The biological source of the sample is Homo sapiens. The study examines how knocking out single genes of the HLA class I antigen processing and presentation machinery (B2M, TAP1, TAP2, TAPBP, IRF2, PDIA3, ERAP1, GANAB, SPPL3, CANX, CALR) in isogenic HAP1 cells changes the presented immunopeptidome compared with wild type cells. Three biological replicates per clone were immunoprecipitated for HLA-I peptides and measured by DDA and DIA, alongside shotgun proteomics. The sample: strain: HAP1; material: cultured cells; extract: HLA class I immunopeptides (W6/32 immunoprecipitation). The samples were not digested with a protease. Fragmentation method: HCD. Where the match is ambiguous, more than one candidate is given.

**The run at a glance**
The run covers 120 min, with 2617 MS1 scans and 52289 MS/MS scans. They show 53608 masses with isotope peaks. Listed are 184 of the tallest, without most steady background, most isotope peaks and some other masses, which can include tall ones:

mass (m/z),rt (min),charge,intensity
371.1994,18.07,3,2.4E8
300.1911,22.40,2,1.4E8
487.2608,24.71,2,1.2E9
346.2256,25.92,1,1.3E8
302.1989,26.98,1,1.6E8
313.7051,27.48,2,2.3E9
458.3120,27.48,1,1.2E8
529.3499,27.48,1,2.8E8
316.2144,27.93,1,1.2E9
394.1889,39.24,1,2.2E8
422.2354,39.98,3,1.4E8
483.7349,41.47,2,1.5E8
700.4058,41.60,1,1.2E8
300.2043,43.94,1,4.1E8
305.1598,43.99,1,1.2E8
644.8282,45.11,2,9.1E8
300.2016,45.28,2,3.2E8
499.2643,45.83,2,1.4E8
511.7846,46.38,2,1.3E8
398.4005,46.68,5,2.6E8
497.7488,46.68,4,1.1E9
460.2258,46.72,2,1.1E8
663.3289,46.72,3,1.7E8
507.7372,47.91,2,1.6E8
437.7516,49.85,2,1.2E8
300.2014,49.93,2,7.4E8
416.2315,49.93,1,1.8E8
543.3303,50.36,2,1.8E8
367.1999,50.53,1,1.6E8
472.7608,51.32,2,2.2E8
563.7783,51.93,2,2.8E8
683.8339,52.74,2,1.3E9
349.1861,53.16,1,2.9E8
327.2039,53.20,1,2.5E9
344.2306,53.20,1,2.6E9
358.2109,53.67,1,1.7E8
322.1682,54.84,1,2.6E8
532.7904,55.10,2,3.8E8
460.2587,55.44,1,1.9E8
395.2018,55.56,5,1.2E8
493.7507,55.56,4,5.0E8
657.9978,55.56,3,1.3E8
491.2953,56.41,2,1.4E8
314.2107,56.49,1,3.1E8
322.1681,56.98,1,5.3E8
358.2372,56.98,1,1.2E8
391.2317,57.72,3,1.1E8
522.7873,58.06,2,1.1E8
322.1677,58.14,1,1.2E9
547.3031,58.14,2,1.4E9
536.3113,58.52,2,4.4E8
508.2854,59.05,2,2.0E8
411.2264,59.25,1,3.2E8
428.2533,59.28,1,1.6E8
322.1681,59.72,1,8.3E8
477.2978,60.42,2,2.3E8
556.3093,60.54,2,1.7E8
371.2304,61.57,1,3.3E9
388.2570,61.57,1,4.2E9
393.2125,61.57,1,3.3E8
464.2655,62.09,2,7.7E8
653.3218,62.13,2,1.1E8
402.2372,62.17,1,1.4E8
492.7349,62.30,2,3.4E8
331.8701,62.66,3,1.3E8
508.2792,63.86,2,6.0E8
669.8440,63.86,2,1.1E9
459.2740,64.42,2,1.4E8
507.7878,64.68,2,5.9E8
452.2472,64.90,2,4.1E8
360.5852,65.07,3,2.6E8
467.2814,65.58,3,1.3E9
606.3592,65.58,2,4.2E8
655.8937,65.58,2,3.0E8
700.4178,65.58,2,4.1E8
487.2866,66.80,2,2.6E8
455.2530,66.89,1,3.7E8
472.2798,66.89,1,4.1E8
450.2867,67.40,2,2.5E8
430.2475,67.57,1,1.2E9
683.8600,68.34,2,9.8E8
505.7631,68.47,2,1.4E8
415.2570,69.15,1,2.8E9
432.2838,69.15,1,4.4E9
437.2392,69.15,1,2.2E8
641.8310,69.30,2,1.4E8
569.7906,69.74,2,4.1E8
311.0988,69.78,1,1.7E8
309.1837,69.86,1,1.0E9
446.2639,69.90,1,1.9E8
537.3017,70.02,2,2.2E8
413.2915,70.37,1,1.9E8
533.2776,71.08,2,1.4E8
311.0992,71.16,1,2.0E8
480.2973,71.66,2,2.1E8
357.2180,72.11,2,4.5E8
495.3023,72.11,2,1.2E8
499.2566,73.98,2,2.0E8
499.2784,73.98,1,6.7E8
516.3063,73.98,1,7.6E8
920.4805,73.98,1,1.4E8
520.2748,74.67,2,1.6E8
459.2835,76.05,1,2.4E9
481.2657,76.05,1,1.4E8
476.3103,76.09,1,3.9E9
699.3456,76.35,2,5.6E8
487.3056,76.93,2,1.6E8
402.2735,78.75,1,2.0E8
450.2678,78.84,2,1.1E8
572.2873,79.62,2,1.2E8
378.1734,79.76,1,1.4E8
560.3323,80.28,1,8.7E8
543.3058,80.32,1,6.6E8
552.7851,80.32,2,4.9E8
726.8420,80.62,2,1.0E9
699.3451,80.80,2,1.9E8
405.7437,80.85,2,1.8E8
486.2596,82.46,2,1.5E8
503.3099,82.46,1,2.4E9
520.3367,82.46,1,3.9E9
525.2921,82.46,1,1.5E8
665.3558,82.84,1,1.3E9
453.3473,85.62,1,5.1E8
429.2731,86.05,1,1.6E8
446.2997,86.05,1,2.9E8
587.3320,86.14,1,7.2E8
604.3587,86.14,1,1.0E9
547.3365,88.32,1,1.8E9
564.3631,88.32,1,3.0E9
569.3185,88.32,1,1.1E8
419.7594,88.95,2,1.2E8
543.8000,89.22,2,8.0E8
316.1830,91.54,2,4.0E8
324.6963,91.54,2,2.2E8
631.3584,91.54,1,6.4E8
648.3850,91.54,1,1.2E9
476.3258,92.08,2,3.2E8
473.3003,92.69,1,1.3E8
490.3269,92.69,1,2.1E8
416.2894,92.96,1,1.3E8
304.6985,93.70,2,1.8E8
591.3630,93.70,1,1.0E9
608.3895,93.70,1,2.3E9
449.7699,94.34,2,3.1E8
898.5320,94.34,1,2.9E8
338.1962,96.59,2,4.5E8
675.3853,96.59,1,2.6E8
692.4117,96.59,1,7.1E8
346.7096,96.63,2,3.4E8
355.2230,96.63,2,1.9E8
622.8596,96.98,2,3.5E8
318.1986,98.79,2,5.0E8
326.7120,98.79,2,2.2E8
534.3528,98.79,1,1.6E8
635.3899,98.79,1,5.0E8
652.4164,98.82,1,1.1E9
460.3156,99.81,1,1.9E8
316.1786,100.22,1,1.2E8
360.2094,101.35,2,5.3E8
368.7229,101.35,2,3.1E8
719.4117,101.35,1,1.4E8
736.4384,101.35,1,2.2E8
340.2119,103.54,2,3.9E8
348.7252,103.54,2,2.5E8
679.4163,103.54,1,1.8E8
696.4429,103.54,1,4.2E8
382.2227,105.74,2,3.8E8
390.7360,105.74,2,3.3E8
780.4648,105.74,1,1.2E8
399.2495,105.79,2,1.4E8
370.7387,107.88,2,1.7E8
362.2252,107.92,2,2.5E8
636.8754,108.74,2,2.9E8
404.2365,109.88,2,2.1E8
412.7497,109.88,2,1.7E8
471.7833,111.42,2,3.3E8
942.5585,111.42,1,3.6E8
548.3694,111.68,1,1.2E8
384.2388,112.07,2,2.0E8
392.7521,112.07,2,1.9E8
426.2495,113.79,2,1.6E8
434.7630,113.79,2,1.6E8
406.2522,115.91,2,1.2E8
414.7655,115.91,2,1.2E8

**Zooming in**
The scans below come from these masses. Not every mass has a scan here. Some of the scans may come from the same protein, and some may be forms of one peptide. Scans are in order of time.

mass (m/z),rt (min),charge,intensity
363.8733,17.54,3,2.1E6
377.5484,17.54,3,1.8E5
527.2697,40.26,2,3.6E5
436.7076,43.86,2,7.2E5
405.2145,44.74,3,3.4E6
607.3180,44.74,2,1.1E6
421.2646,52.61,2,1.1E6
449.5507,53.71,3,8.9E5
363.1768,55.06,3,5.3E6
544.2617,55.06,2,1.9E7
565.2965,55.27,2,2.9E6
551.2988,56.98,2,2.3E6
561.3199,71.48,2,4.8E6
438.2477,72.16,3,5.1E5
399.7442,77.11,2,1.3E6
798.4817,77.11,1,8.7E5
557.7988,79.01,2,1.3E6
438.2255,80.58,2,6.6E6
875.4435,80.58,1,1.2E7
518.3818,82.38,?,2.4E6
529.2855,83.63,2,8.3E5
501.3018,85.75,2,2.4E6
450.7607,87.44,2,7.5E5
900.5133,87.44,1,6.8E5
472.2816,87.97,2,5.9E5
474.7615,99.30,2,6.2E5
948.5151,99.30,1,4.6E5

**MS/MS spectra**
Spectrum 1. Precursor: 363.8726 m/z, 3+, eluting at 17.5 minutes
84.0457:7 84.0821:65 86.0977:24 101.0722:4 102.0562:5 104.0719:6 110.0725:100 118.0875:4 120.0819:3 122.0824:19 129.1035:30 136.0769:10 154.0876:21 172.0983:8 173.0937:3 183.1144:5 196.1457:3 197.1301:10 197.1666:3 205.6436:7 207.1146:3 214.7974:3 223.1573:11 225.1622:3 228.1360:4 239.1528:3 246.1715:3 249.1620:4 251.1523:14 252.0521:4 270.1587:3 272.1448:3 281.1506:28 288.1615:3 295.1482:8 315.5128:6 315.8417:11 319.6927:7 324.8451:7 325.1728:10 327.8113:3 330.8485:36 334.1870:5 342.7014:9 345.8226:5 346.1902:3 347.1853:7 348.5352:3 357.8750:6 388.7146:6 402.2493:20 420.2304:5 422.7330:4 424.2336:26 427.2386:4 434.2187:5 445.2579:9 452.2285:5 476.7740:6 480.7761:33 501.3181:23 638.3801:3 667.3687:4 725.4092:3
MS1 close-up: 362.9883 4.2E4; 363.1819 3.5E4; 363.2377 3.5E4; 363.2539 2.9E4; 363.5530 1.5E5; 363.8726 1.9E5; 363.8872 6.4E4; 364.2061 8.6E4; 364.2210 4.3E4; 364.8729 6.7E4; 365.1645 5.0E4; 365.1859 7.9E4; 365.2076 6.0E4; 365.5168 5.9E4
Match: HLNSHVRQV
Confidence: 99%
Source protein: Myc-associated zinc finger protein (MAZ, P56270)
Assigned peaks:
84.0457	imm Q-17
86.0977	imm L/I
101.0722	imm Q
110.0725	imm H
118.0875	y1
223.1573	a2
228.1360	y2-18
251.1523	b2
295.1482	b5^2+
319.6927	y5^2+
347.1853	b3-18
402.2493	y3
420.2304	y7^2+
422.7330	b7^2+
424.2336	a4
434.2187	b4-18
452.2285	b4
476.7740	y8^2+
501.3181	y4
638.3801	y5
725.4092	y6

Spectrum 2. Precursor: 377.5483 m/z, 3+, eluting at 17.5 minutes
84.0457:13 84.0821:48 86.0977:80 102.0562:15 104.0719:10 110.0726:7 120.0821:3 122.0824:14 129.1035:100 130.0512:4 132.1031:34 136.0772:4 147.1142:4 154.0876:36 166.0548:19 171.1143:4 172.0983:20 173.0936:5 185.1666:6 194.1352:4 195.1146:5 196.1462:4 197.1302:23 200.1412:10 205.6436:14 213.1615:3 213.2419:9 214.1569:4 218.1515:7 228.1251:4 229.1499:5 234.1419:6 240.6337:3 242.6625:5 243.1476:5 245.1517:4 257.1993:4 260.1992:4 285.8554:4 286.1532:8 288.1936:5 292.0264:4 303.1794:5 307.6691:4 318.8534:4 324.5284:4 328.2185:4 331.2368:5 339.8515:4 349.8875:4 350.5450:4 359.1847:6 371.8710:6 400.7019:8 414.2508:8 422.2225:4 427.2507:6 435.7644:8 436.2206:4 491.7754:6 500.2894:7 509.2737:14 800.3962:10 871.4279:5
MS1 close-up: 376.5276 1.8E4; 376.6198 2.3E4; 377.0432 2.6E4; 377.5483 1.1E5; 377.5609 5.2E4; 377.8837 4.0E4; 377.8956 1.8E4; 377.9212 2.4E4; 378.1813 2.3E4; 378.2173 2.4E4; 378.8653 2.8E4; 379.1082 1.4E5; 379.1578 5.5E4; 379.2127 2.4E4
Match: REKAEADAKL
Confidence: 99%
Source protein: Citron Rho-interacting kinase (CIT, O14578)
Assigned peaks:
84.0457	imm E-18
84.0821	imm K-17
86.0977	imm L/I
102.0562	imm E
132.1031	y1
234.1419	b4-18^2+
243.1476	b4^2+
260.1992	y2
286.1532	b2
307.6691	b5^2+
331.2368	y3
371.8710	precursor-17^3+
400.7019	b7^2+
414.2508	b3
436.2206	b8^2+
800.3962	b7
871.4279	b8

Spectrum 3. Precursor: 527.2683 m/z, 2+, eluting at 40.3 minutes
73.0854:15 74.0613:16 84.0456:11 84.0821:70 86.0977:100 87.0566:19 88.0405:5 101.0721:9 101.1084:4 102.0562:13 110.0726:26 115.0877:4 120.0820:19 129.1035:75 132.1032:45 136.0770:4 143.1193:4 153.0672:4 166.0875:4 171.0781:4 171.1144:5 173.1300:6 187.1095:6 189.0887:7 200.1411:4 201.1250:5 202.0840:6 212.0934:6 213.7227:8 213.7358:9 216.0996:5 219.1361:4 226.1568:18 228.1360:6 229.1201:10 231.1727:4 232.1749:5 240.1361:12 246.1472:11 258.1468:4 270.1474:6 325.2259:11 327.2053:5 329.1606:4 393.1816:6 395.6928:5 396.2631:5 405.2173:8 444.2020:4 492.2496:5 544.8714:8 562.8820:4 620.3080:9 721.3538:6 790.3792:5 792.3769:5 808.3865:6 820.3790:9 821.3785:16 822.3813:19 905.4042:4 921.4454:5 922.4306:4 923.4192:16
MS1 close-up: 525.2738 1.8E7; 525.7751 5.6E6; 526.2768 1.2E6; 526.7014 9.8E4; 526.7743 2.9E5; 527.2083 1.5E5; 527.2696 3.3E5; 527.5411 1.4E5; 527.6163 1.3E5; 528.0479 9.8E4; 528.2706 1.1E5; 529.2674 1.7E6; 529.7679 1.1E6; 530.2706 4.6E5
Match: KEFSQTSNL
Confidence: 99%
Source protein: Zinc finger protein 197 (ZNF197, O14709)
Assigned peaks:
74.0613	imm T
84.0456	imm E-18
84.0821	imm K-17
86.0977	imm L/I
87.0566	imm N
101.0721	imm Q
101.1084	a1
102.0562	imm E
120.0820	imm F
132.1032	y1
228.1360	y2-18
229.1201	y2-17
240.1361	b2-18
246.1472	y2
258.1468	b2
395.6928	b7-18^2+
405.2173	b3
492.2496	b4
620.3080	b5
721.3538	b6
790.3792	b7-18
808.3865	b7
905.4042	b8-17
922.4306	b8

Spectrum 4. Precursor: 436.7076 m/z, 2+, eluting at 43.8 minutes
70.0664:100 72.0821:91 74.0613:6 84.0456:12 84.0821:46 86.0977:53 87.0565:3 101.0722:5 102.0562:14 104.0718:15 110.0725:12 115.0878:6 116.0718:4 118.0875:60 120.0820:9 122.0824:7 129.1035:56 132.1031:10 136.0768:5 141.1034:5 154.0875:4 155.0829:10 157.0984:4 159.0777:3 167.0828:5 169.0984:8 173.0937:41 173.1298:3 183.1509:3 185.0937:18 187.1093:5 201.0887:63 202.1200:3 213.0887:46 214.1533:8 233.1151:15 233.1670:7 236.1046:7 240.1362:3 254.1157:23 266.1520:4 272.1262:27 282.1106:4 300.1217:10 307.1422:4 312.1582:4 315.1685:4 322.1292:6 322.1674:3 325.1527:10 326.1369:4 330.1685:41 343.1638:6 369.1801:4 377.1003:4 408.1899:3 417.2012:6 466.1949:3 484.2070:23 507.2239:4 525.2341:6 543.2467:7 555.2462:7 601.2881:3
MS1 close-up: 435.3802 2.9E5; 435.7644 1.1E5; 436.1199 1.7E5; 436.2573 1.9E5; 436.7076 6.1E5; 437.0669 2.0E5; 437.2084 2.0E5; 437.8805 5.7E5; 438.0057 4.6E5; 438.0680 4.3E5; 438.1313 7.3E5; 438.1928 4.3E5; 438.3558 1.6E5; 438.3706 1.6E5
Match: AEAPSSPDV
Confidence: 99%
Source protein: PHD and RING finger domain-containing protein 1 (PHRF1, Q9P1Y6)
Assigned peaks:
70.0664	imm P
72.0821	imm V
84.0456	imm E-18
102.0562	imm E
118.0875	y1
141.1034	internal-AP-28
157.0984	internal-PS-28
167.0828	internal-PS-18
169.0984	internal-AP
173.0937	a2
185.0937	internal-PS
201.0887	b2
213.0887	internal-PD
233.1151	y2
254.1157	b3-18
272.1262	b3
282.1106	internal-SPD-18
300.1217	internal-SPD
312.1582	y3-18
330.1685	y3
343.1638	internal-APSS
369.1801	b4
417.2012	y4
484.2070	internal-PSSPD
525.2341	b6-18
543.2467	b6
601.2881	y6

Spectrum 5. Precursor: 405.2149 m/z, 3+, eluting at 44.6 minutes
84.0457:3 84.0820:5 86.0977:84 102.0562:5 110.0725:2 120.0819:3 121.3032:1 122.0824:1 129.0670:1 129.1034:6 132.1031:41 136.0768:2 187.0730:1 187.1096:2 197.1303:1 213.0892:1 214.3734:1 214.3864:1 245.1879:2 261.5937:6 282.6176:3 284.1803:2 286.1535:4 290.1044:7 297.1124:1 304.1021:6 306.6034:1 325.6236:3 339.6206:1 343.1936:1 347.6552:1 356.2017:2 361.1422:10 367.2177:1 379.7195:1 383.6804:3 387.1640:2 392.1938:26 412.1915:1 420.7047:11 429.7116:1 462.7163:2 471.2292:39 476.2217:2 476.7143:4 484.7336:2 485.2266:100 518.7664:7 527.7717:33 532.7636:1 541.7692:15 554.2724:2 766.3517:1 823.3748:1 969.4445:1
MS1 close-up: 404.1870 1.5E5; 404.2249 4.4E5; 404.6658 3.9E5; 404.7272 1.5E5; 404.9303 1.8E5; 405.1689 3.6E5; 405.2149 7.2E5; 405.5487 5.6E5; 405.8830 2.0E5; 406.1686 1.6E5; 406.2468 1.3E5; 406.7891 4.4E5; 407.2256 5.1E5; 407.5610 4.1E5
Match: REREPDGELL
Confidence: 99%
Source protein: OTU domain-containing protein 7B (OTUD7B, Q6GQQ9)
Assigned peaks:
84.0457	imm E-18
86.0977	imm L/I
102.0562	imm E
132.1031	y1
187.0730	internal-GE
213.0892	internal-PD
245.1879	y2
286.1535	b2
383.6804	b6-17^2+
392.1938	b6^2+
412.1915	b7-17^2+
420.7047	b7^2+
476.2217	b8-18^2+
476.7143	b8-17^2+
485.2266	b8^2+
532.7636	b9-18^2+
541.7692	b9^2+
554.2724	b4-17
766.3517	b6-17
823.3748	b7-17
969.4445	b8

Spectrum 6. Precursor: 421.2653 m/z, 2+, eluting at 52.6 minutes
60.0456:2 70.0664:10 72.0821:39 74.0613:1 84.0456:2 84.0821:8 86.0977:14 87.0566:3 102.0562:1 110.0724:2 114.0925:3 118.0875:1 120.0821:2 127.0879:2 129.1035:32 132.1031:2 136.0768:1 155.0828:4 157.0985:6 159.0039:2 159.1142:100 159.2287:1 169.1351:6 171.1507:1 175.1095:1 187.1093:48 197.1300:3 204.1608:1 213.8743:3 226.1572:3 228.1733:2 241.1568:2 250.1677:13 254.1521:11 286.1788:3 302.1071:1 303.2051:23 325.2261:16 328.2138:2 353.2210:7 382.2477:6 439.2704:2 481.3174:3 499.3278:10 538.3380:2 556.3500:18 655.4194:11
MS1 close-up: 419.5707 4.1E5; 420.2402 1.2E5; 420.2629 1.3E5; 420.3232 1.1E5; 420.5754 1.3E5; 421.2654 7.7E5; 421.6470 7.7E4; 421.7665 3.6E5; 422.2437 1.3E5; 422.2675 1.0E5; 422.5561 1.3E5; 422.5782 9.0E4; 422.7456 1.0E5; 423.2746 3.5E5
Match: SVVGPVKGV
Confidence: 99%
Source protein: Nuclear factor related to kappa-B-binding protein (NFRKB, Q6P4R8)
Assigned peaks:
60.0456	a1
70.0664	imm P
72.0821	imm V
84.0821	imm K-17
118.0875	y1
127.0879	internal-GP-28
155.0828	internal-GP
157.0985	y2-18
159.1142	a2
169.1351	internal-PV-28
175.1095	y2
187.1093	b2
197.1300	internal-PV
228.1733	internal-VK
250.1677	y5^2+
254.1521	internal-VGP
286.1788	b3
303.2051	y3
325.2261	internal-PVK
328.2138	y7^2+
353.2210	internal-VVGP
382.2477	internal-GPVK
499.3278	y5
556.3500	y6
655.4194	y7

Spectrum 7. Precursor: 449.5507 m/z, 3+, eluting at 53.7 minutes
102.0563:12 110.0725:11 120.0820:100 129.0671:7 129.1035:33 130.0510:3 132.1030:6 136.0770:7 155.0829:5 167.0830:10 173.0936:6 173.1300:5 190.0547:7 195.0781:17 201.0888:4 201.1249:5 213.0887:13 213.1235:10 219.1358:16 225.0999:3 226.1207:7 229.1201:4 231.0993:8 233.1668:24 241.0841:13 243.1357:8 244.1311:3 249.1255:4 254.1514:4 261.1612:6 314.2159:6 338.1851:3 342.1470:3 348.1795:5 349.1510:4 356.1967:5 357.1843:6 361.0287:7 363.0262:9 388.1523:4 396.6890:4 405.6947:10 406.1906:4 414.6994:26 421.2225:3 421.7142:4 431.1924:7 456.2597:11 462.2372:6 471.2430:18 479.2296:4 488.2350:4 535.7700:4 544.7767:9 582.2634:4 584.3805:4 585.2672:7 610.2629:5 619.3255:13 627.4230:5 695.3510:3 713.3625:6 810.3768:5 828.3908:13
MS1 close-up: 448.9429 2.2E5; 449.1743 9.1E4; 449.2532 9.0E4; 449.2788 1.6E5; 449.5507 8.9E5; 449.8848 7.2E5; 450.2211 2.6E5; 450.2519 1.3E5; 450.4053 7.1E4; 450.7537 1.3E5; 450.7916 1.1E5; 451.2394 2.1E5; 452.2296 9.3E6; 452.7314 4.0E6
Match: EEFLDKNDHSL
Confidence: 99%
Source protein: Citron Rho-interacting kinase (CIT, O14578)
Assigned peaks:
102.0563	a1
110.0725	imm H
120.0820	imm F
132.1030	y1
201.1249	y2-18
219.1358	y2
225.0999	internal-HS
229.1201	internal-LD
231.0993	a2
233.1668	internal-FL-28
241.0841	b2-18
244.1311	internal-DK
261.1612	internal-FL
338.1851	y3-18
348.1795	y6-18^2+
356.1967	y3
357.1843	y6^2+
388.1523	b3-18
405.6947	y7-18^2+
406.1906	y7-17^2+
414.6994	y7^2+
462.2372	y8-18^2+
471.2430	y8^2+
535.7700	y9-18^2+
544.7767	y9^2+
585.2672	y5
695.3510	y6-18
713.3625	y6
810.3768	y7-18
828.3908	y7

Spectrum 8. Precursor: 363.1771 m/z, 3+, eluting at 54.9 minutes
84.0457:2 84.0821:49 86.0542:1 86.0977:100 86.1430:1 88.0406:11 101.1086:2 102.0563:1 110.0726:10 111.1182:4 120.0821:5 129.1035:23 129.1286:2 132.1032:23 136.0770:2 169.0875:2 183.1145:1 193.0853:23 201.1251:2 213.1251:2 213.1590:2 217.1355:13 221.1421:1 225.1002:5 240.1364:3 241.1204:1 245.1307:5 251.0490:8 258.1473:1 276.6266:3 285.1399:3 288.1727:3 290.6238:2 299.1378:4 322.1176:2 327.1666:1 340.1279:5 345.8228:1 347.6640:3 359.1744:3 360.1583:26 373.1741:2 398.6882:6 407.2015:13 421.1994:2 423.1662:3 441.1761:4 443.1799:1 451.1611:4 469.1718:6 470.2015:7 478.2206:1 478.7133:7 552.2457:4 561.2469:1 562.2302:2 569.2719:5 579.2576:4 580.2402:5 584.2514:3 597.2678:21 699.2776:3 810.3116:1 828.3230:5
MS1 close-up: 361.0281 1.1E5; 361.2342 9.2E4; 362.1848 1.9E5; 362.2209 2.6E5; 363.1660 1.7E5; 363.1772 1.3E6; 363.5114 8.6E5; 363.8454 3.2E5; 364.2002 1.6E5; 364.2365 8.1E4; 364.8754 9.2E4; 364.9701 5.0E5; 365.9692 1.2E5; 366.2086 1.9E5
Match: KEDSHPFDL
Confidence: 99%
Source protein: Replication protein A 14 kDa subunit (RPA3, P35244)
Assigned peaks:
84.0457	imm E-18
84.0821	imm K-17
86.0977	imm L/I
88.0406	imm D
101.1086	a1
102.0563	imm E
110.0726	imm H
120.0821	imm F
132.1032	y1
217.1355	internal-PF-28
225.1002	internal-SH
240.1364	b2-18
241.1204	b2-17
245.1307	internal-PF
258.1473	b2
290.6238	b5-17^2+
299.1378	b5^2+
322.1176	internal-DSH-18
340.1279	internal-DSH
347.6640	b6^2+
360.1583	internal-PFD
373.1741	b3
421.1994	b7^2+
443.1799	b4-17
469.1718	internal-EDSH
470.2015	b8-17^2+
478.7133	b8^2+
569.2719	a5
579.2576	b5-18
580.2402	b5-17
597.2678	b5

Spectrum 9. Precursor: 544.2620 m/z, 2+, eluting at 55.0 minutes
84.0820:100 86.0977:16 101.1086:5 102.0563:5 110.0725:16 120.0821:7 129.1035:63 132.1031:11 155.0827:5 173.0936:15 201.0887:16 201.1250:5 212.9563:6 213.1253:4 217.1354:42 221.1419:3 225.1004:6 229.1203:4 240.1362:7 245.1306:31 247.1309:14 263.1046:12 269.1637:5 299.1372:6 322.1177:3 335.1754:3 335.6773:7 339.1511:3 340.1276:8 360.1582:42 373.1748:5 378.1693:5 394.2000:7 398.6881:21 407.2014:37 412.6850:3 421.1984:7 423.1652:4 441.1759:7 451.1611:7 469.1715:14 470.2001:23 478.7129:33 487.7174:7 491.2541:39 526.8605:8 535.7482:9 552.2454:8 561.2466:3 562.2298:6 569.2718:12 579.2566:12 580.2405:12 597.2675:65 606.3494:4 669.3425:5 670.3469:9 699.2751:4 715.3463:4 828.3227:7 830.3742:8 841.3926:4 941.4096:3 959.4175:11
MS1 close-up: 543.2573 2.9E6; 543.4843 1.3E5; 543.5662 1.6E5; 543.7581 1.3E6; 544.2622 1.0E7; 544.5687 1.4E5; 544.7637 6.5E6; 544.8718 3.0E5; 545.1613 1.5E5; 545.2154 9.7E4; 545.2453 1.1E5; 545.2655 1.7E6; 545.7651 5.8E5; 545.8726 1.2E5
The same neutral mass as scan 8, at another charge and at about the same time. Recurring here: that scan's b3, b5, b5^2+, b7^2+, b8^2+ and y1.
Match: KEDSHPFDL
Confidence: 99%
Source protein: Replication protein A 14 kDa subunit (RPA3, P35244)
Assigned peaks:
84.0820	imm K-17
86.0977	imm L/I
101.1086	a1
102.0563	imm E
110.0725	imm H
120.0821	imm F
132.1031	y1
229.1203	y2-18
240.1362	b2-18
247.1309	y2
299.1372	b5^2+
322.1177	internal-DSH-18
339.1511	b6-17^2+
340.1276	internal-DSH
360.1582	internal-PFD
373.1748	b3
394.2000	y3
412.6850	b7-17^2+
421.1984	b7^2+
469.1715	internal-EDSH
470.2001	b8-17^2+
478.7129	b8^2+
491.2541	y4
535.7482	precursor-17^2+
569.2718	a5
579.2566	b5-18
580.2405	b5-17
597.2675	b5
715.3463	y6
830.3742	y7
841.3926	b7
941.4096	y8-18
959.4175	y8

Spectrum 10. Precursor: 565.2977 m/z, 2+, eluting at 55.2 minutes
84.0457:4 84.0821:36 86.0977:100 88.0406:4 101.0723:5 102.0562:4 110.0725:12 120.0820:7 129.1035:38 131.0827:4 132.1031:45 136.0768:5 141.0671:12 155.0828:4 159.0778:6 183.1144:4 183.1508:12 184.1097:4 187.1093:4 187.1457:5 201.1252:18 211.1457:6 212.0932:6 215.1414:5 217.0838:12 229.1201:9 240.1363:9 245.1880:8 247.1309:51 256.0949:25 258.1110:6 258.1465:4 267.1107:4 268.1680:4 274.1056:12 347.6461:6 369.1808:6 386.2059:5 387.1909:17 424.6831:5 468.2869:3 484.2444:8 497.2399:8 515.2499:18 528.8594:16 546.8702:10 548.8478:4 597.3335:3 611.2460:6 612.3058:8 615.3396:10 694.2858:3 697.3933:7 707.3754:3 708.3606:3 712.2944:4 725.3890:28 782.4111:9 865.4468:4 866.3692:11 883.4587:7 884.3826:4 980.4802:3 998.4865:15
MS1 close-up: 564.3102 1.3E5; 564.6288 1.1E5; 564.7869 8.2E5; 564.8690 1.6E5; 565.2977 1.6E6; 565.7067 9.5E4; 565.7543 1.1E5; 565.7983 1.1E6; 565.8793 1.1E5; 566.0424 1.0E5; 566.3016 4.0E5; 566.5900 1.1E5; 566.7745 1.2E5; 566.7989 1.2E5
Match: KEQEPIGTDL
Confidence: 99%
Source protein: Myb-related protein B (MYBL2, P10244)
Assigned peaks:
84.0457	imm E-18
84.0821	imm K-17
86.0977	imm L/I
88.0406	imm D
101.0723	imm Q
102.0562	imm E
131.0827	internal-GT-28
132.1031	y1
141.0671	internal-GT-18
159.0778	internal-GT
183.1508	internal-PI-28
211.1457	internal-PI
217.0838	internal-TD
229.1201	y2-18
240.1363	b2-18
247.1309	y2
256.0949	internal-GTD-18
258.1110	internal-EQ
258.1465	b2
268.1680	internal-PIG
274.1056	internal-GTD
369.1808	b3-17
386.2059	b3
387.1909	y4-18
484.2444	internal-PIGTD
497.2399	b4-18
515.2499	b4
597.3335	y6-18
612.3058	b5
615.3396	y6
697.3933	a6
707.3754	b6-18
708.3606	b6-17
725.3890	b6
782.4111	b7
865.4468	b8-18
883.4587	b8
980.4802	b9-18
998.4865	b9

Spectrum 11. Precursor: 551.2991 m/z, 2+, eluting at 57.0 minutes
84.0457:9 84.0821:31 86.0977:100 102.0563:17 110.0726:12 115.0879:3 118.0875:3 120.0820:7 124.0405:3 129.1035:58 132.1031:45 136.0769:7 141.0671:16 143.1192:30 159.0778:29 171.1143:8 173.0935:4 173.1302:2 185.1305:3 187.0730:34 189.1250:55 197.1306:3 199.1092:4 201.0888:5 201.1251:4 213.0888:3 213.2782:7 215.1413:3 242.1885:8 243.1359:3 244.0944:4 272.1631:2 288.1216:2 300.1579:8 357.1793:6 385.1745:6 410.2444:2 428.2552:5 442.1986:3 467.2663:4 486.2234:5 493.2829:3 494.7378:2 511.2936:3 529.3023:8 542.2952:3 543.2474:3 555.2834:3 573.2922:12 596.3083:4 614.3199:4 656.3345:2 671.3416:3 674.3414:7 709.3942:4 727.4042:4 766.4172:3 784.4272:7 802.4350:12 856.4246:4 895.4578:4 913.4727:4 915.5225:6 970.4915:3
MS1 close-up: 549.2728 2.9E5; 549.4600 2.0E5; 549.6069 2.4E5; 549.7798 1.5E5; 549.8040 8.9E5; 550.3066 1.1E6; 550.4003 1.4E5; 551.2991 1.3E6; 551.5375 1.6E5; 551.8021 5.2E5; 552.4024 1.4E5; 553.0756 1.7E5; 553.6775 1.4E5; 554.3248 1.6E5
Match: GEIKTPTGEGL
Confidence: 99%
Source protein: Supervillin (SVIL, O95425)
Assigned peaks:
84.0457	imm E-18
84.0821	imm K-17
86.0977	imm L/I
102.0563	imm E
132.1031	y1
159.0778	a2
171.1143	y2-18
187.0730	b2
189.1250	y2
199.1092	internal-TP
215.1413	internal-EI-28
242.1885	internal-IK
243.1359	internal-EI
244.0944	internal-GEG
272.1631	a3
288.1216	internal-TGE
300.1579	b3
357.1793	y4-18
385.1745	internal-PTGE
410.2444	b4-18
428.2552	b4
442.1986	internal-PTGEG
511.2936	b5-18
529.3023	b5
542.2952	precursor-18^2+
555.2834	y6-18
573.2922	y6
656.3345	y7-18
674.3414	y7
709.3942	b7-18
727.4042	b7
766.4172	b8-18
784.4272	b8
802.4350	y8
895.4578	b9-18
913.4727	b9
915.5225	y9
970.4915	b10

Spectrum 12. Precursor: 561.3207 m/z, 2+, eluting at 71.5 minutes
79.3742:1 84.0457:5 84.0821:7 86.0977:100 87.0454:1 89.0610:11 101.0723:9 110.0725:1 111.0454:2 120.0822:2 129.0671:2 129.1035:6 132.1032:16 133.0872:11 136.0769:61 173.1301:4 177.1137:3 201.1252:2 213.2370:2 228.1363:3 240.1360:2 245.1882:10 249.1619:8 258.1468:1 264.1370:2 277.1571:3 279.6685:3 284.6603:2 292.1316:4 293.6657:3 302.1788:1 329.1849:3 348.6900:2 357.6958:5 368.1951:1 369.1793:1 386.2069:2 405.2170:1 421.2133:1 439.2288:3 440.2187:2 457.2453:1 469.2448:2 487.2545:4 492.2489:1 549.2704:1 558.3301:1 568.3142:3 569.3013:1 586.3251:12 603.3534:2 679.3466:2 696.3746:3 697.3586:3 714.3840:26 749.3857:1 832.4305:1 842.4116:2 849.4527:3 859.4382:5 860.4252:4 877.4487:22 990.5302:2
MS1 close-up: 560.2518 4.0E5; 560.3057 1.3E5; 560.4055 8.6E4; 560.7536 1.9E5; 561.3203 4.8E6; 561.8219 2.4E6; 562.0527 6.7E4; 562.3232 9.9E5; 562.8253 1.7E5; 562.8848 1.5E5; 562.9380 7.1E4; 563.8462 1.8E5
Match: KEQTVQYIL
Confidence: 99%
Source protein: V-type proton ATPase subunit H (ATP6V1H, Q9UI12)
Assigned peaks:
84.0457	imm E-18
84.0821	imm K-17
86.0977	imm L/I
101.0723	imm Q
132.1032	y1
136.0769	imm Y
173.1301	internal-TV-28
201.1252	internal-TV
228.1363	internal-VQ
240.1360	b2-18
245.1882	y2
249.1619	internal-YI-28
258.1468	b2
264.1370	internal-QY-28
277.1571	internal-YI
284.6603	b5-18^2+
292.1316	internal-QY
293.6657	b5^2+
329.1849	internal-QTV
348.6900	b6-18^2+
357.6958	b6^2+
368.1951	b3-18
369.1793	b3-17
386.2069	b3
405.2170	internal-QYI
439.2288	b7^2+
457.2453	internal-QTVQ
469.2448	b4-18
487.2545	b4
492.2489	internal-TVQY
558.3301	a5
568.3142	b5-18
569.3013	b5-17
586.3251	b5
696.3746	b6-18
697.3586	b6-17
714.3840	b6
849.4527	a7
859.4382	b7-18
860.4252	b7-17
877.4487	b7
990.5302	b8

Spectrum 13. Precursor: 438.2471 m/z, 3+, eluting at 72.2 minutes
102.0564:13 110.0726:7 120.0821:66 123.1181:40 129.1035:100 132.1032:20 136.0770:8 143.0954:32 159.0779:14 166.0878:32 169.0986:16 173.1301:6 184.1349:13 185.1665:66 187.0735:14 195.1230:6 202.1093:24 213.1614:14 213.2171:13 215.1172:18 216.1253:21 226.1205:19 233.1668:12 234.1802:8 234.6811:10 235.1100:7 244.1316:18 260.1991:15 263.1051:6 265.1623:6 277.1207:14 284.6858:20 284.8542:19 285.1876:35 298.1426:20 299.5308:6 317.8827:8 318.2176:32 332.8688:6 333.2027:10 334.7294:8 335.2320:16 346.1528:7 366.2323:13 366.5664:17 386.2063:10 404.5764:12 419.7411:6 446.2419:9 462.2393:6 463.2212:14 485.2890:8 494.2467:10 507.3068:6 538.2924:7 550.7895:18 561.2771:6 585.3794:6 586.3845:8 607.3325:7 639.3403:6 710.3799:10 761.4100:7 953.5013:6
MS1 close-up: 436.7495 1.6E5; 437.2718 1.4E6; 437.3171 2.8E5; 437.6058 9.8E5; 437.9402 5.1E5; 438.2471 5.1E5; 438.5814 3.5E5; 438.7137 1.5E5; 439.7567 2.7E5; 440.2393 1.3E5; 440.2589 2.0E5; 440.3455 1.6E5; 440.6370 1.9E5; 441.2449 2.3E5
Match: VLFDKATYDKL
Confidence: 99%
Source protein: Small ribosomal subunit protein eS25 (RPS25, P62851)
Assigned peaks:
120.0821	imm F
132.1032	y1
136.0770	imm Y
185.1665	a2
213.1614	b2
260.1991	y2
419.7411	y7^2+
462.2393	internal-FDKA
538.2924	y4
550.7895	y9^2+
607.3325	y10^2+
639.3403	y5
710.3799	y6
953.5013	y8

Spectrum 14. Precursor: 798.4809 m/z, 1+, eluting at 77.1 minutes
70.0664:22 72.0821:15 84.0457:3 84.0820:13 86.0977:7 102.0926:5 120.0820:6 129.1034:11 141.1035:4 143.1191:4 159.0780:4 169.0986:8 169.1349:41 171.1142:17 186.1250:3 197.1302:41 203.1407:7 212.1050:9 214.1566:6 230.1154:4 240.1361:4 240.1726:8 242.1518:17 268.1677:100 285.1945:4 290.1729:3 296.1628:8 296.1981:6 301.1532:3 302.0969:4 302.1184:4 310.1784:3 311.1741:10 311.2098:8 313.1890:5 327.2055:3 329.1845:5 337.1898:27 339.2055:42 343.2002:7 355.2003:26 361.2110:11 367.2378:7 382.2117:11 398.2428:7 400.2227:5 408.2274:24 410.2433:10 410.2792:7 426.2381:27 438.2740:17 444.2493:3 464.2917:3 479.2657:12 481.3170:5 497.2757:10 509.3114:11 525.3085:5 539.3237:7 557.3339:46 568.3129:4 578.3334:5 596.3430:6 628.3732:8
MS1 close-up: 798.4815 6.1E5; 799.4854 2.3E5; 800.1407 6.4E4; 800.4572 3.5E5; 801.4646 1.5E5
Match: AVAPVASAL
Confidence: 99%
Source protein: Myc-associated zinc finger protein (MAZ, P56270)
Assigned peaks:
70.0664	imm P
72.0821	imm V
86.0977	imm L/I
143.1191	a2
171.1142	b2
203.1407	y2
212.1050	internal-ASA-18
214.1566	a3
230.1154	internal-ASA
242.1518	b3
268.1677	internal-VAP
290.1729	y3
311.2098	a4
329.1845	internal-VASA
339.2055	b4
343.2002	y4-18
355.2003	internal-PVAS
361.2110	y4
367.2378	internal-VAPV
410.2792	a5
426.2381	internal-PVASA
438.2740	b5
481.3170	a6
509.3114	b6
539.3237	y6-18
557.3339	y6
578.3334	b7-18
596.3430	b7
628.3732	y7

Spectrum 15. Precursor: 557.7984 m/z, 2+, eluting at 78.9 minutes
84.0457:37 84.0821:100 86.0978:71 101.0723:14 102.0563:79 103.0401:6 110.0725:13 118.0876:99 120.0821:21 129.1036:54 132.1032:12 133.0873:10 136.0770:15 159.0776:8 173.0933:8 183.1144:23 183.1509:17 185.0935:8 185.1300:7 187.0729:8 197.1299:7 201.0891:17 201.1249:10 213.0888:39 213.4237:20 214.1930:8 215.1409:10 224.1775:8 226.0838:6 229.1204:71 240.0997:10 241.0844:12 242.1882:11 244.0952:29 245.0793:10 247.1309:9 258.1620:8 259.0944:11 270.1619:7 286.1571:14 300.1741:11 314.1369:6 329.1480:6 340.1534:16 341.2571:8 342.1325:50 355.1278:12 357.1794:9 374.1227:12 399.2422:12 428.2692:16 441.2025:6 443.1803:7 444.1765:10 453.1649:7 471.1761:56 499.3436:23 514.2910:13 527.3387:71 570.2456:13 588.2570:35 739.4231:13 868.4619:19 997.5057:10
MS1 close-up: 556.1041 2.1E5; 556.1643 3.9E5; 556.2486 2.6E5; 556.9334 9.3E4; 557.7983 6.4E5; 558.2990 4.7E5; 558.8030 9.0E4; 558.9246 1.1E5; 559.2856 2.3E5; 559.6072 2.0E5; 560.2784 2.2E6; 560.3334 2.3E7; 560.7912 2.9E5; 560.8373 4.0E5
Match: KLWVPDEEV
Confidence: 99%
Source protein: Sister chromatid cohesion protein PDS5 homolog B (PDS5B, Q9NTI5)
Assigned peaks:
84.0457	imm E-18
84.0821	imm K-17
86.0978	imm L/I
102.0563	imm E
118.0876	y1
214.1930	a2
224.1775	b2-18
229.1204	y2-18
242.1882	b2
247.1309	y2
342.1325	internal-PDE
374.1227	internal-DEE
399.2422	internal-LWV
428.2692	b3
441.2025	internal-VPDE
471.1761	internal-PDEE
499.3436	a4
527.3387	b4
570.2456	y5-18
588.2570	y5
739.4231	b6
868.4619	b7
997.5057	b8

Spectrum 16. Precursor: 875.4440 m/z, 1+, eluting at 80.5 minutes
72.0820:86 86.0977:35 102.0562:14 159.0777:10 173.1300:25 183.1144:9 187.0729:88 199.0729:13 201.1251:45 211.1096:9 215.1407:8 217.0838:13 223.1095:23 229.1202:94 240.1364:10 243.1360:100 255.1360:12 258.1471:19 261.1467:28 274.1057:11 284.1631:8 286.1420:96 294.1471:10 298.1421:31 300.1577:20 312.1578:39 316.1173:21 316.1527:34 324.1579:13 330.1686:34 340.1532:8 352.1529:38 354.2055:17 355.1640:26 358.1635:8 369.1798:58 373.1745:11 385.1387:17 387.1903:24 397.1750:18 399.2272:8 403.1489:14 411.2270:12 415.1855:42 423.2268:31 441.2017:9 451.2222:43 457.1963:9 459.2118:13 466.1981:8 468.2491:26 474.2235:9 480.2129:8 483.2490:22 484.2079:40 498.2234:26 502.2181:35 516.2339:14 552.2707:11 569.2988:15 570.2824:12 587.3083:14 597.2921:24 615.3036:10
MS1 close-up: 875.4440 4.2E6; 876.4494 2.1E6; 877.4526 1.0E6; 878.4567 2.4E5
Match: GEVESIEL
Confidence: 85%
Could also be: ADSIDLEL 5%
Another sequence also explains some of the peaks.
Source protein: Heterogeneous nuclear ribonucleoprotein D0 (HNRNPD, Q14103)
Assigned peaks, taking the likeliest candidate:
72.0820	imm V
86.0977	imm L/I
102.0562	imm E
159.0777	a2
187.0729	b2
243.1360	y2-18
258.1471	a3
261.1467	y2
286.1420	b3
298.1421	internal-VES-18
312.1578	internal-ESI-18
316.1527	internal-VES
330.1686	internal-ESI
340.1532	internal-EVE-18
358.1635	internal-EVE
387.1903	a4
397.1750	b4-18
415.1855	b4
459.2118	internal-ESIE
474.2235	a5
484.2079	b5-18
502.2181	b5
587.3083	a6
597.2921	b6-18
615.3036	b6

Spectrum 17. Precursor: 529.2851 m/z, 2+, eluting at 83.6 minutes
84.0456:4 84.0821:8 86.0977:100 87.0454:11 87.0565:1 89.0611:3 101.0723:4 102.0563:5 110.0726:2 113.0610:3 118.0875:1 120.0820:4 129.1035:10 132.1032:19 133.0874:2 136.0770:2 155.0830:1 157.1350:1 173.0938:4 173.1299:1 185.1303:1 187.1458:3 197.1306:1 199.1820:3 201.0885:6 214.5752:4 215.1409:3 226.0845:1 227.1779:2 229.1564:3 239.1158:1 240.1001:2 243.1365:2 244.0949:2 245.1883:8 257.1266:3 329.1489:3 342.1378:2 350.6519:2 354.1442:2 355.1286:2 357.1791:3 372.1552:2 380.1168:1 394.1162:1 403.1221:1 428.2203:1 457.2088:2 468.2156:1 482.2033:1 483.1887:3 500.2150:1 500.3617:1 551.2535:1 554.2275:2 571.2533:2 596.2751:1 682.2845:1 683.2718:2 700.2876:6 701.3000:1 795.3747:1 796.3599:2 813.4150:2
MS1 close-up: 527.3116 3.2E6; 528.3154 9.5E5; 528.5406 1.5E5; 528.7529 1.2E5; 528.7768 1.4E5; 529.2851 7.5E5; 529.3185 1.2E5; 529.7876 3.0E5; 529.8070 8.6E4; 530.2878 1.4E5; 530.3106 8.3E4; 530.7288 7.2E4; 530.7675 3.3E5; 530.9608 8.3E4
Match: AEQQNELIL
Confidence: 99%
Source protein: Nuclear factor related to kappa-B-binding protein (NFRKB, Q6P4R8)
Assigned peaks:
84.0456	imm E-18
86.0977	imm L/I
87.0565	imm N
101.0723	imm Q
102.0563	imm E
132.1032	y1
173.0938	a2
201.0885	b2
215.1409	internal-EL-28
226.0845	internal-NE-18
227.1779	y2-18
243.1365	internal-EL
244.0949	internal-NE
245.1883	y2
257.1266	internal-QQ
329.1489	b3
354.1442	internal-QNE-18
357.1791	internal-NEL
372.1552	internal-QNE
457.2088	b4
500.2150	internal-EQQN
554.2275	b5-17
571.2533	b5
682.2845	b6-18
683.2718	b6-17
795.3747	b7-18
796.3599	b7-17

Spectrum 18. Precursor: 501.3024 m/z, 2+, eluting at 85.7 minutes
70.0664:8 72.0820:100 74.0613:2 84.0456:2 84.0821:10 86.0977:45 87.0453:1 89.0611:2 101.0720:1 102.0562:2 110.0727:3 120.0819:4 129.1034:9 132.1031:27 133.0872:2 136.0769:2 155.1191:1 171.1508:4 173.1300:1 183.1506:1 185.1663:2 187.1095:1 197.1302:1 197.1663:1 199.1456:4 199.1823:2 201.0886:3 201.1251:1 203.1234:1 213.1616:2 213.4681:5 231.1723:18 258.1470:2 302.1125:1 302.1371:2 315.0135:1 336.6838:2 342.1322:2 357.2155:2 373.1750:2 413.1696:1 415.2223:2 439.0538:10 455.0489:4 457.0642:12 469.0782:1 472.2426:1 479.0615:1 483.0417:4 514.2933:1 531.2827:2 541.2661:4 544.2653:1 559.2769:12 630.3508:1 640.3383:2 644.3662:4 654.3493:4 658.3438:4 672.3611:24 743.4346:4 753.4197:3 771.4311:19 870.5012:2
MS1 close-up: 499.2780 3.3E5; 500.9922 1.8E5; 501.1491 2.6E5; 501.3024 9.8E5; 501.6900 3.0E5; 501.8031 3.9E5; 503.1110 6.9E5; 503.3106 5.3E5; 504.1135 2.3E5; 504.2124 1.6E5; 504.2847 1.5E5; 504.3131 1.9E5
Match: KEDSVIVVL
Confidence: 98%
Source protein: Alpha-1,3-mannosyl-glycoprotein 4-beta-N-acetylglucosaminyltransferase B (MGAT4B, Q9UQ53)
Assigned peaks:
72.0820	imm V
84.0456	imm E-18
84.0821	imm K-17
86.0977	imm L/I
102.0562	imm E
132.1031	y1
171.1508	internal-VV-28
187.1095	internal-SV
199.1456	internal-VV
213.1616	y2-18
231.1723	y2
258.1470	b2
302.1371	internal-DSV
336.6838	b6^2+
373.1750	b3
415.2223	internal-DSVI
531.2827	a5
541.2661	b5-18
559.2769	b5
644.3662	a6
654.3493	b6-18
672.3611	b6
743.4346	a7
753.4197	b7-18
771.4311	b7
870.5012	b8

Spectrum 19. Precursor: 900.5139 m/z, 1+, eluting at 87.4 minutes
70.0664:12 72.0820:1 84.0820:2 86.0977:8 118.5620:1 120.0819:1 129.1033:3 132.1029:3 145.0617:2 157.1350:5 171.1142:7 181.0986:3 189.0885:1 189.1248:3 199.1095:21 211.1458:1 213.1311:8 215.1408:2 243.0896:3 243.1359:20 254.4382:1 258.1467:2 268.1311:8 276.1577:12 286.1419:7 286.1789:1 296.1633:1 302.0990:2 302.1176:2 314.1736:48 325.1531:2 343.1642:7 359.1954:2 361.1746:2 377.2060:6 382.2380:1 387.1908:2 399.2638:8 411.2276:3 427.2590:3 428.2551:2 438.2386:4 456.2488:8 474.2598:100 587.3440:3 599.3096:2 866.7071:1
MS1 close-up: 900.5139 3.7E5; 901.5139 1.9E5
Match: LEAIPTSGL
Confidence: 95%
Source protein: 1-acyl-sn-glycerol-3-phosphate acyltransferase beta (AGPAT2, O15120)
Assigned peaks:
70.0664	imm P
86.0977	imm L/I
132.1029	y1
145.0617	internal-SG
171.1142	y2-18
181.0986	internal-PT-18
189.0885	internal-TS
189.1248	y2
199.1095	internal-PT
211.1458	internal-IP
215.1408	a2
243.1359	b2
258.1467	y3-18
268.1311	internal-PTS-18
276.1577	y3
286.1419	internal-PTS
286.1789	a3
314.1736	b3
343.1642	internal-PTSG
359.1954	y4-18
377.2060	y4
399.2638	a4
411.2276	internal-EAIP
427.2590	b4
428.2551	b4 M+1
456.2488	y5-18
474.2598	y5
587.3440	y6

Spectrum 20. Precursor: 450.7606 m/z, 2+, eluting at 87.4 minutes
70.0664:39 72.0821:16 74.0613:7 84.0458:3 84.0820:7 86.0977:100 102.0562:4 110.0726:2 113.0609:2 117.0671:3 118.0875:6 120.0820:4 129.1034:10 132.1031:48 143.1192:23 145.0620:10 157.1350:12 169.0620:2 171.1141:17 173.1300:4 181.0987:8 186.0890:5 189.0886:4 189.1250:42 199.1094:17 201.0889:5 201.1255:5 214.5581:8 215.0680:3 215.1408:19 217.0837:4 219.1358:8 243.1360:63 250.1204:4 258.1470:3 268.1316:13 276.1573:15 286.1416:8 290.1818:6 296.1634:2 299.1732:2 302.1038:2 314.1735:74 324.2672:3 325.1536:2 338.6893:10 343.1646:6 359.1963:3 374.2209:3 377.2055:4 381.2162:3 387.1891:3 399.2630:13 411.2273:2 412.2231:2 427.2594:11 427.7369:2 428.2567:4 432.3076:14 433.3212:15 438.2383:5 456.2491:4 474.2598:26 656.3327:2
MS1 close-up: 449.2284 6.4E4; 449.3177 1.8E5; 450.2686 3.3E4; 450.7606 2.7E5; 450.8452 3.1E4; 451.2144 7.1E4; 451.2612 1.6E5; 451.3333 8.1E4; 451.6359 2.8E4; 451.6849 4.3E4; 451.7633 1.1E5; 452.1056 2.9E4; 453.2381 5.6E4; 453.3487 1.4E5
Match: LEALPTGTV
Confidence: 60%
Could also be: LEAIPTSGL 30%
Another sequence also explains some of the peaks.
Assigned peaks, taking the likeliest candidate:
70.0664	imm P
72.0821	imm V
74.0613	imm T
84.0458	imm E-18
86.0977	imm L/I
102.0562	imm E
118.0875	y1
171.1141	internal-PT-28
181.0987	internal-PT-18
199.1094	internal-PT
201.0889	internal-EA
201.1255	y2-18
215.1408	a2
219.1358	y2
243.1360	b2
258.1470	y3-18
276.1573	y3
296.1634	b3-18
314.1735	b3
359.1963	y4-18
377.2055	y4
399.2630	a4
411.2273	internal-EALP
427.2594	b4
428.2567	b4 M+1
456.2491	y5-18
474.2598	y5

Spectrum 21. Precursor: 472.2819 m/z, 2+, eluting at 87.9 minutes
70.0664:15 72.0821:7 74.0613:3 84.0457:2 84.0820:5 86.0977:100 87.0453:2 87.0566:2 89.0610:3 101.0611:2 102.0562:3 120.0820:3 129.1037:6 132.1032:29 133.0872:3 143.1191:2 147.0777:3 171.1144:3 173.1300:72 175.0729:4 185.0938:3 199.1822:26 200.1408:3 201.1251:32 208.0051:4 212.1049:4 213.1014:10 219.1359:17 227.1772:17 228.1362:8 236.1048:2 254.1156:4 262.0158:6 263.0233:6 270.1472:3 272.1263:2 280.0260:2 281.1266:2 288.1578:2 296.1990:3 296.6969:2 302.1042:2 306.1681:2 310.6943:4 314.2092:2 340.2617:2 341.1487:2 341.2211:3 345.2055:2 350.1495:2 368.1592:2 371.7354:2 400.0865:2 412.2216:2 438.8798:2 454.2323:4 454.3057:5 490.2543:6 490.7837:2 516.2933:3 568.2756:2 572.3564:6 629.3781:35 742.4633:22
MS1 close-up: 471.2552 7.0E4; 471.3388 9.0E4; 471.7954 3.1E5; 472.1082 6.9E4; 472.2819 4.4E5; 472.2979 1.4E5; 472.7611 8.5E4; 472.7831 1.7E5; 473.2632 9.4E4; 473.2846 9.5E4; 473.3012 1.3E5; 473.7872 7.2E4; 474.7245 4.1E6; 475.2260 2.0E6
Match: IIINPSSSL
Confidence: 99%
Source protein: E3 ubiquitin-protein ligase RNF216 (RNF216, Q9NWF9)
Assigned peaks:
70.0664	imm P
86.0977	imm L/I
87.0566	imm N
132.1032	y1
147.0777	internal-SS-28
175.0729	internal-SS
185.0938	internal-PS
199.1822	a2
200.1408	internal-IN-28
201.1251	y2-18
212.1049	internal-NP
219.1359	y2
227.1772	b2
228.1362	internal-IN
254.1156	internal-PSS-18
272.1263	internal-PSS
288.1578	y3-18
306.1681	y3
340.2617	b3
341.2211	internal-IIN
412.2216	internal-INPS
454.3057	b4
490.2543	y5

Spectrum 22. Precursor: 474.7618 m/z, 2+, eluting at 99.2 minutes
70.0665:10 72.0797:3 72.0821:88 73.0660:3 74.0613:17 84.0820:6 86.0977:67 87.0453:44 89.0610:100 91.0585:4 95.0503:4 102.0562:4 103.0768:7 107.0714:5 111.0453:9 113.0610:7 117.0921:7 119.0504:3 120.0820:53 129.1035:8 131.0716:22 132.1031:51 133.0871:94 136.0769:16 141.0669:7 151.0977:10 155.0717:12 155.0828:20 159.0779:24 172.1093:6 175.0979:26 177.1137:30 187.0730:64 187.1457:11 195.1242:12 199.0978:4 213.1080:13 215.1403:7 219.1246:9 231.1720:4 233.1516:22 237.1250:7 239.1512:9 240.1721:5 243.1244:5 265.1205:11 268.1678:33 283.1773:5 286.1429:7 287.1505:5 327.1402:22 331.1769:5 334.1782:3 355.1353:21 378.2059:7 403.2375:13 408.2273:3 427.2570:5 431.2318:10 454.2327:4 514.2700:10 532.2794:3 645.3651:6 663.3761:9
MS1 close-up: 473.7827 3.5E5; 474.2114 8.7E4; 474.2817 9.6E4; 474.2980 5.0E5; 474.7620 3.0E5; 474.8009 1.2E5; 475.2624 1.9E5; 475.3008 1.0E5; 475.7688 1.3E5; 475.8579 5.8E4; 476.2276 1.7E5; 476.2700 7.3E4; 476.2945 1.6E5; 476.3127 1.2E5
Match: GEVPGLYTL
Confidence: 99%
Source protein: Cytoplasmic dynein 2 heavy chain 1 (DYNC2H1, Q8NCM8)
Assigned peaks:
70.0665	imm P
72.0797	imm V
74.0613	imm T
86.0977	imm L/I
102.0562	imm E
132.1031	y1
136.0769	imm Y
159.0779	a2
187.0730	b2
215.1403	y2-18
233.1516	y2
268.1678	internal-PGL
286.1429	b3
334.1782	internal-GLY
378.2059	y3-18
431.2318	internal-PGLY
532.2794	internal-PGLYT
645.3651	y6-18
663.3761	y6

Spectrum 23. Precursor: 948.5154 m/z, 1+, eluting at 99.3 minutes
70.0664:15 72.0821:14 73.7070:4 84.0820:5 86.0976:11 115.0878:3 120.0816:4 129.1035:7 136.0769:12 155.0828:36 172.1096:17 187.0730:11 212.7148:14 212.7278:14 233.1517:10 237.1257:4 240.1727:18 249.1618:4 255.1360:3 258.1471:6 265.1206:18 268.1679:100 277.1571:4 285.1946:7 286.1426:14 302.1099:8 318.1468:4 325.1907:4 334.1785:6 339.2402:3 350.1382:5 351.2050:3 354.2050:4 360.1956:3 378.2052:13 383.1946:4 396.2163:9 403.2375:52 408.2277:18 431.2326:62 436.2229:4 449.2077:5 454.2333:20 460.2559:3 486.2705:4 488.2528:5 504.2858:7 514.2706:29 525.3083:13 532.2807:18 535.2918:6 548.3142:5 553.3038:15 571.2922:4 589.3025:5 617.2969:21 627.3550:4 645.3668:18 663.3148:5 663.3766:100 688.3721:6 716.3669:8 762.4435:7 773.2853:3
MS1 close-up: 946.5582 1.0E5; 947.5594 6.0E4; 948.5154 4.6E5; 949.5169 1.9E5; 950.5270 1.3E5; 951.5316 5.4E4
Same neutral mass as scan 22, at another charge and at about the same time. Shared peaks include that scan's b2, b3, y2 and y6.
Match: GEVPGLYTL
Confidence: 95%
Source protein: Cytoplasmic dynein 2 heavy chain 1 (DYNC2H1, Q8NCM8)
Assigned peaks:
70.0664	imm P
72.0821	imm V
86.0976	imm L/I
136.0769	imm Y
187.0730	b2
233.1517	y2
258.1471	a3
268.1679	internal-PGL
286.1426	b3
334.1785	internal-GLY
378.2052	y3-18
383.1946	b4
396.2163	y3
431.2326	internal-PGLY
525.3083	a6
532.2807	internal-PGLYT
535.2918	b6-18
548.3142	y5-18
553.3038	b6
645.3668	y6-18
663.3766	y6
688.3721	a7
716.3669	b7
762.4435	y7

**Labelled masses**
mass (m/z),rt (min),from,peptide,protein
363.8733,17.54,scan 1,HLNSHVRQV,MAZ
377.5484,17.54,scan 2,REKAEADAKL,CIT
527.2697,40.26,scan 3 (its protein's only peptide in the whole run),KEFSQTSNL,ZNF197 (rests on one peptide)
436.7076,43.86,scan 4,AEAPSSPDV,PHRF1
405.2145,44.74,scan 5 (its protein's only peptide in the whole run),REREPDGELL,OTUD7B (rests on one peptide)
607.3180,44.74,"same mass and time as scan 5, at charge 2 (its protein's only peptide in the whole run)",REREPDGELL,OTUD7B (rests on one peptide)
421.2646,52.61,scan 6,SVVGPVKGV,NFRKB
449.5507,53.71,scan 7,EEFLDKNDHSL,CIT
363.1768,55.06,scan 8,KEDSHPFDL,RPA3
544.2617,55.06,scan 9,KEDSHPFDL,RPA3
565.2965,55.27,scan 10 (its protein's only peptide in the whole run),KEQEPIGTDL,MYBL2 (rests on one peptide)
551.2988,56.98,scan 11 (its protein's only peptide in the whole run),GEIKTPTGEGL,SVIL (rests on one peptide)
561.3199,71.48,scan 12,KEQTVQYIL,ATP6V1H
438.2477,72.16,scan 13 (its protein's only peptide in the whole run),VLFDKATYDKL,RPS25 (rests on one peptide)
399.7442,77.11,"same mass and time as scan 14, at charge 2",AVAPVASAL,MAZ
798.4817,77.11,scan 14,AVAPVASAL,MAZ
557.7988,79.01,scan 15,KLWVPDEEV,PDS5B
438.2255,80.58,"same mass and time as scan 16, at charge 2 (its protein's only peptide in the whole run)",GEVESIEL,HNRNPD (rests on one peptide)
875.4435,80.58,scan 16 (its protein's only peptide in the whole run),GEVESIEL,HNRNPD (rests on one peptide)
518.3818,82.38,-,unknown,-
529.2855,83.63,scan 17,AEQQNELIL,NFRKB
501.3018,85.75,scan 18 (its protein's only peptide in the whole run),KEDSVIVVL,MGAT4B (rests on one peptide)
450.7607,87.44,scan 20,LEALPTGTV (uncertain),-
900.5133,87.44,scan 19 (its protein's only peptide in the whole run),LEAIPTSGL,AGPAT2 (rests on one peptide)
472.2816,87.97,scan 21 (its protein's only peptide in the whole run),IIINPSSSL,RNF216 (rests on one peptide)
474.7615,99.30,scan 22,GEVPGLYTL,DYNC2H1
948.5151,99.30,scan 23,GEVPGLYTL,DYNC2H1

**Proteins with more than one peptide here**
- Scans 1 and 14: 2 peptides of Myc-associated zinc finger protein (MAZ, P56270). These scans cover residues 172-180 and 351-359 of its 477 residues.
- Scans 2 and 7: 2 peptides of Citron Rho-interacting kinase (CIT, O14578). These scans cover residues 1569-1578 and 1762-1772 of its 2027 residues.
- Scans 6 and 17: 2 peptides of Nuclear factor related to kappa-B-binding protein (NFRKB, Q6P4R8). These scans cover residues 82-90 and 545-553 of its 1299 residues.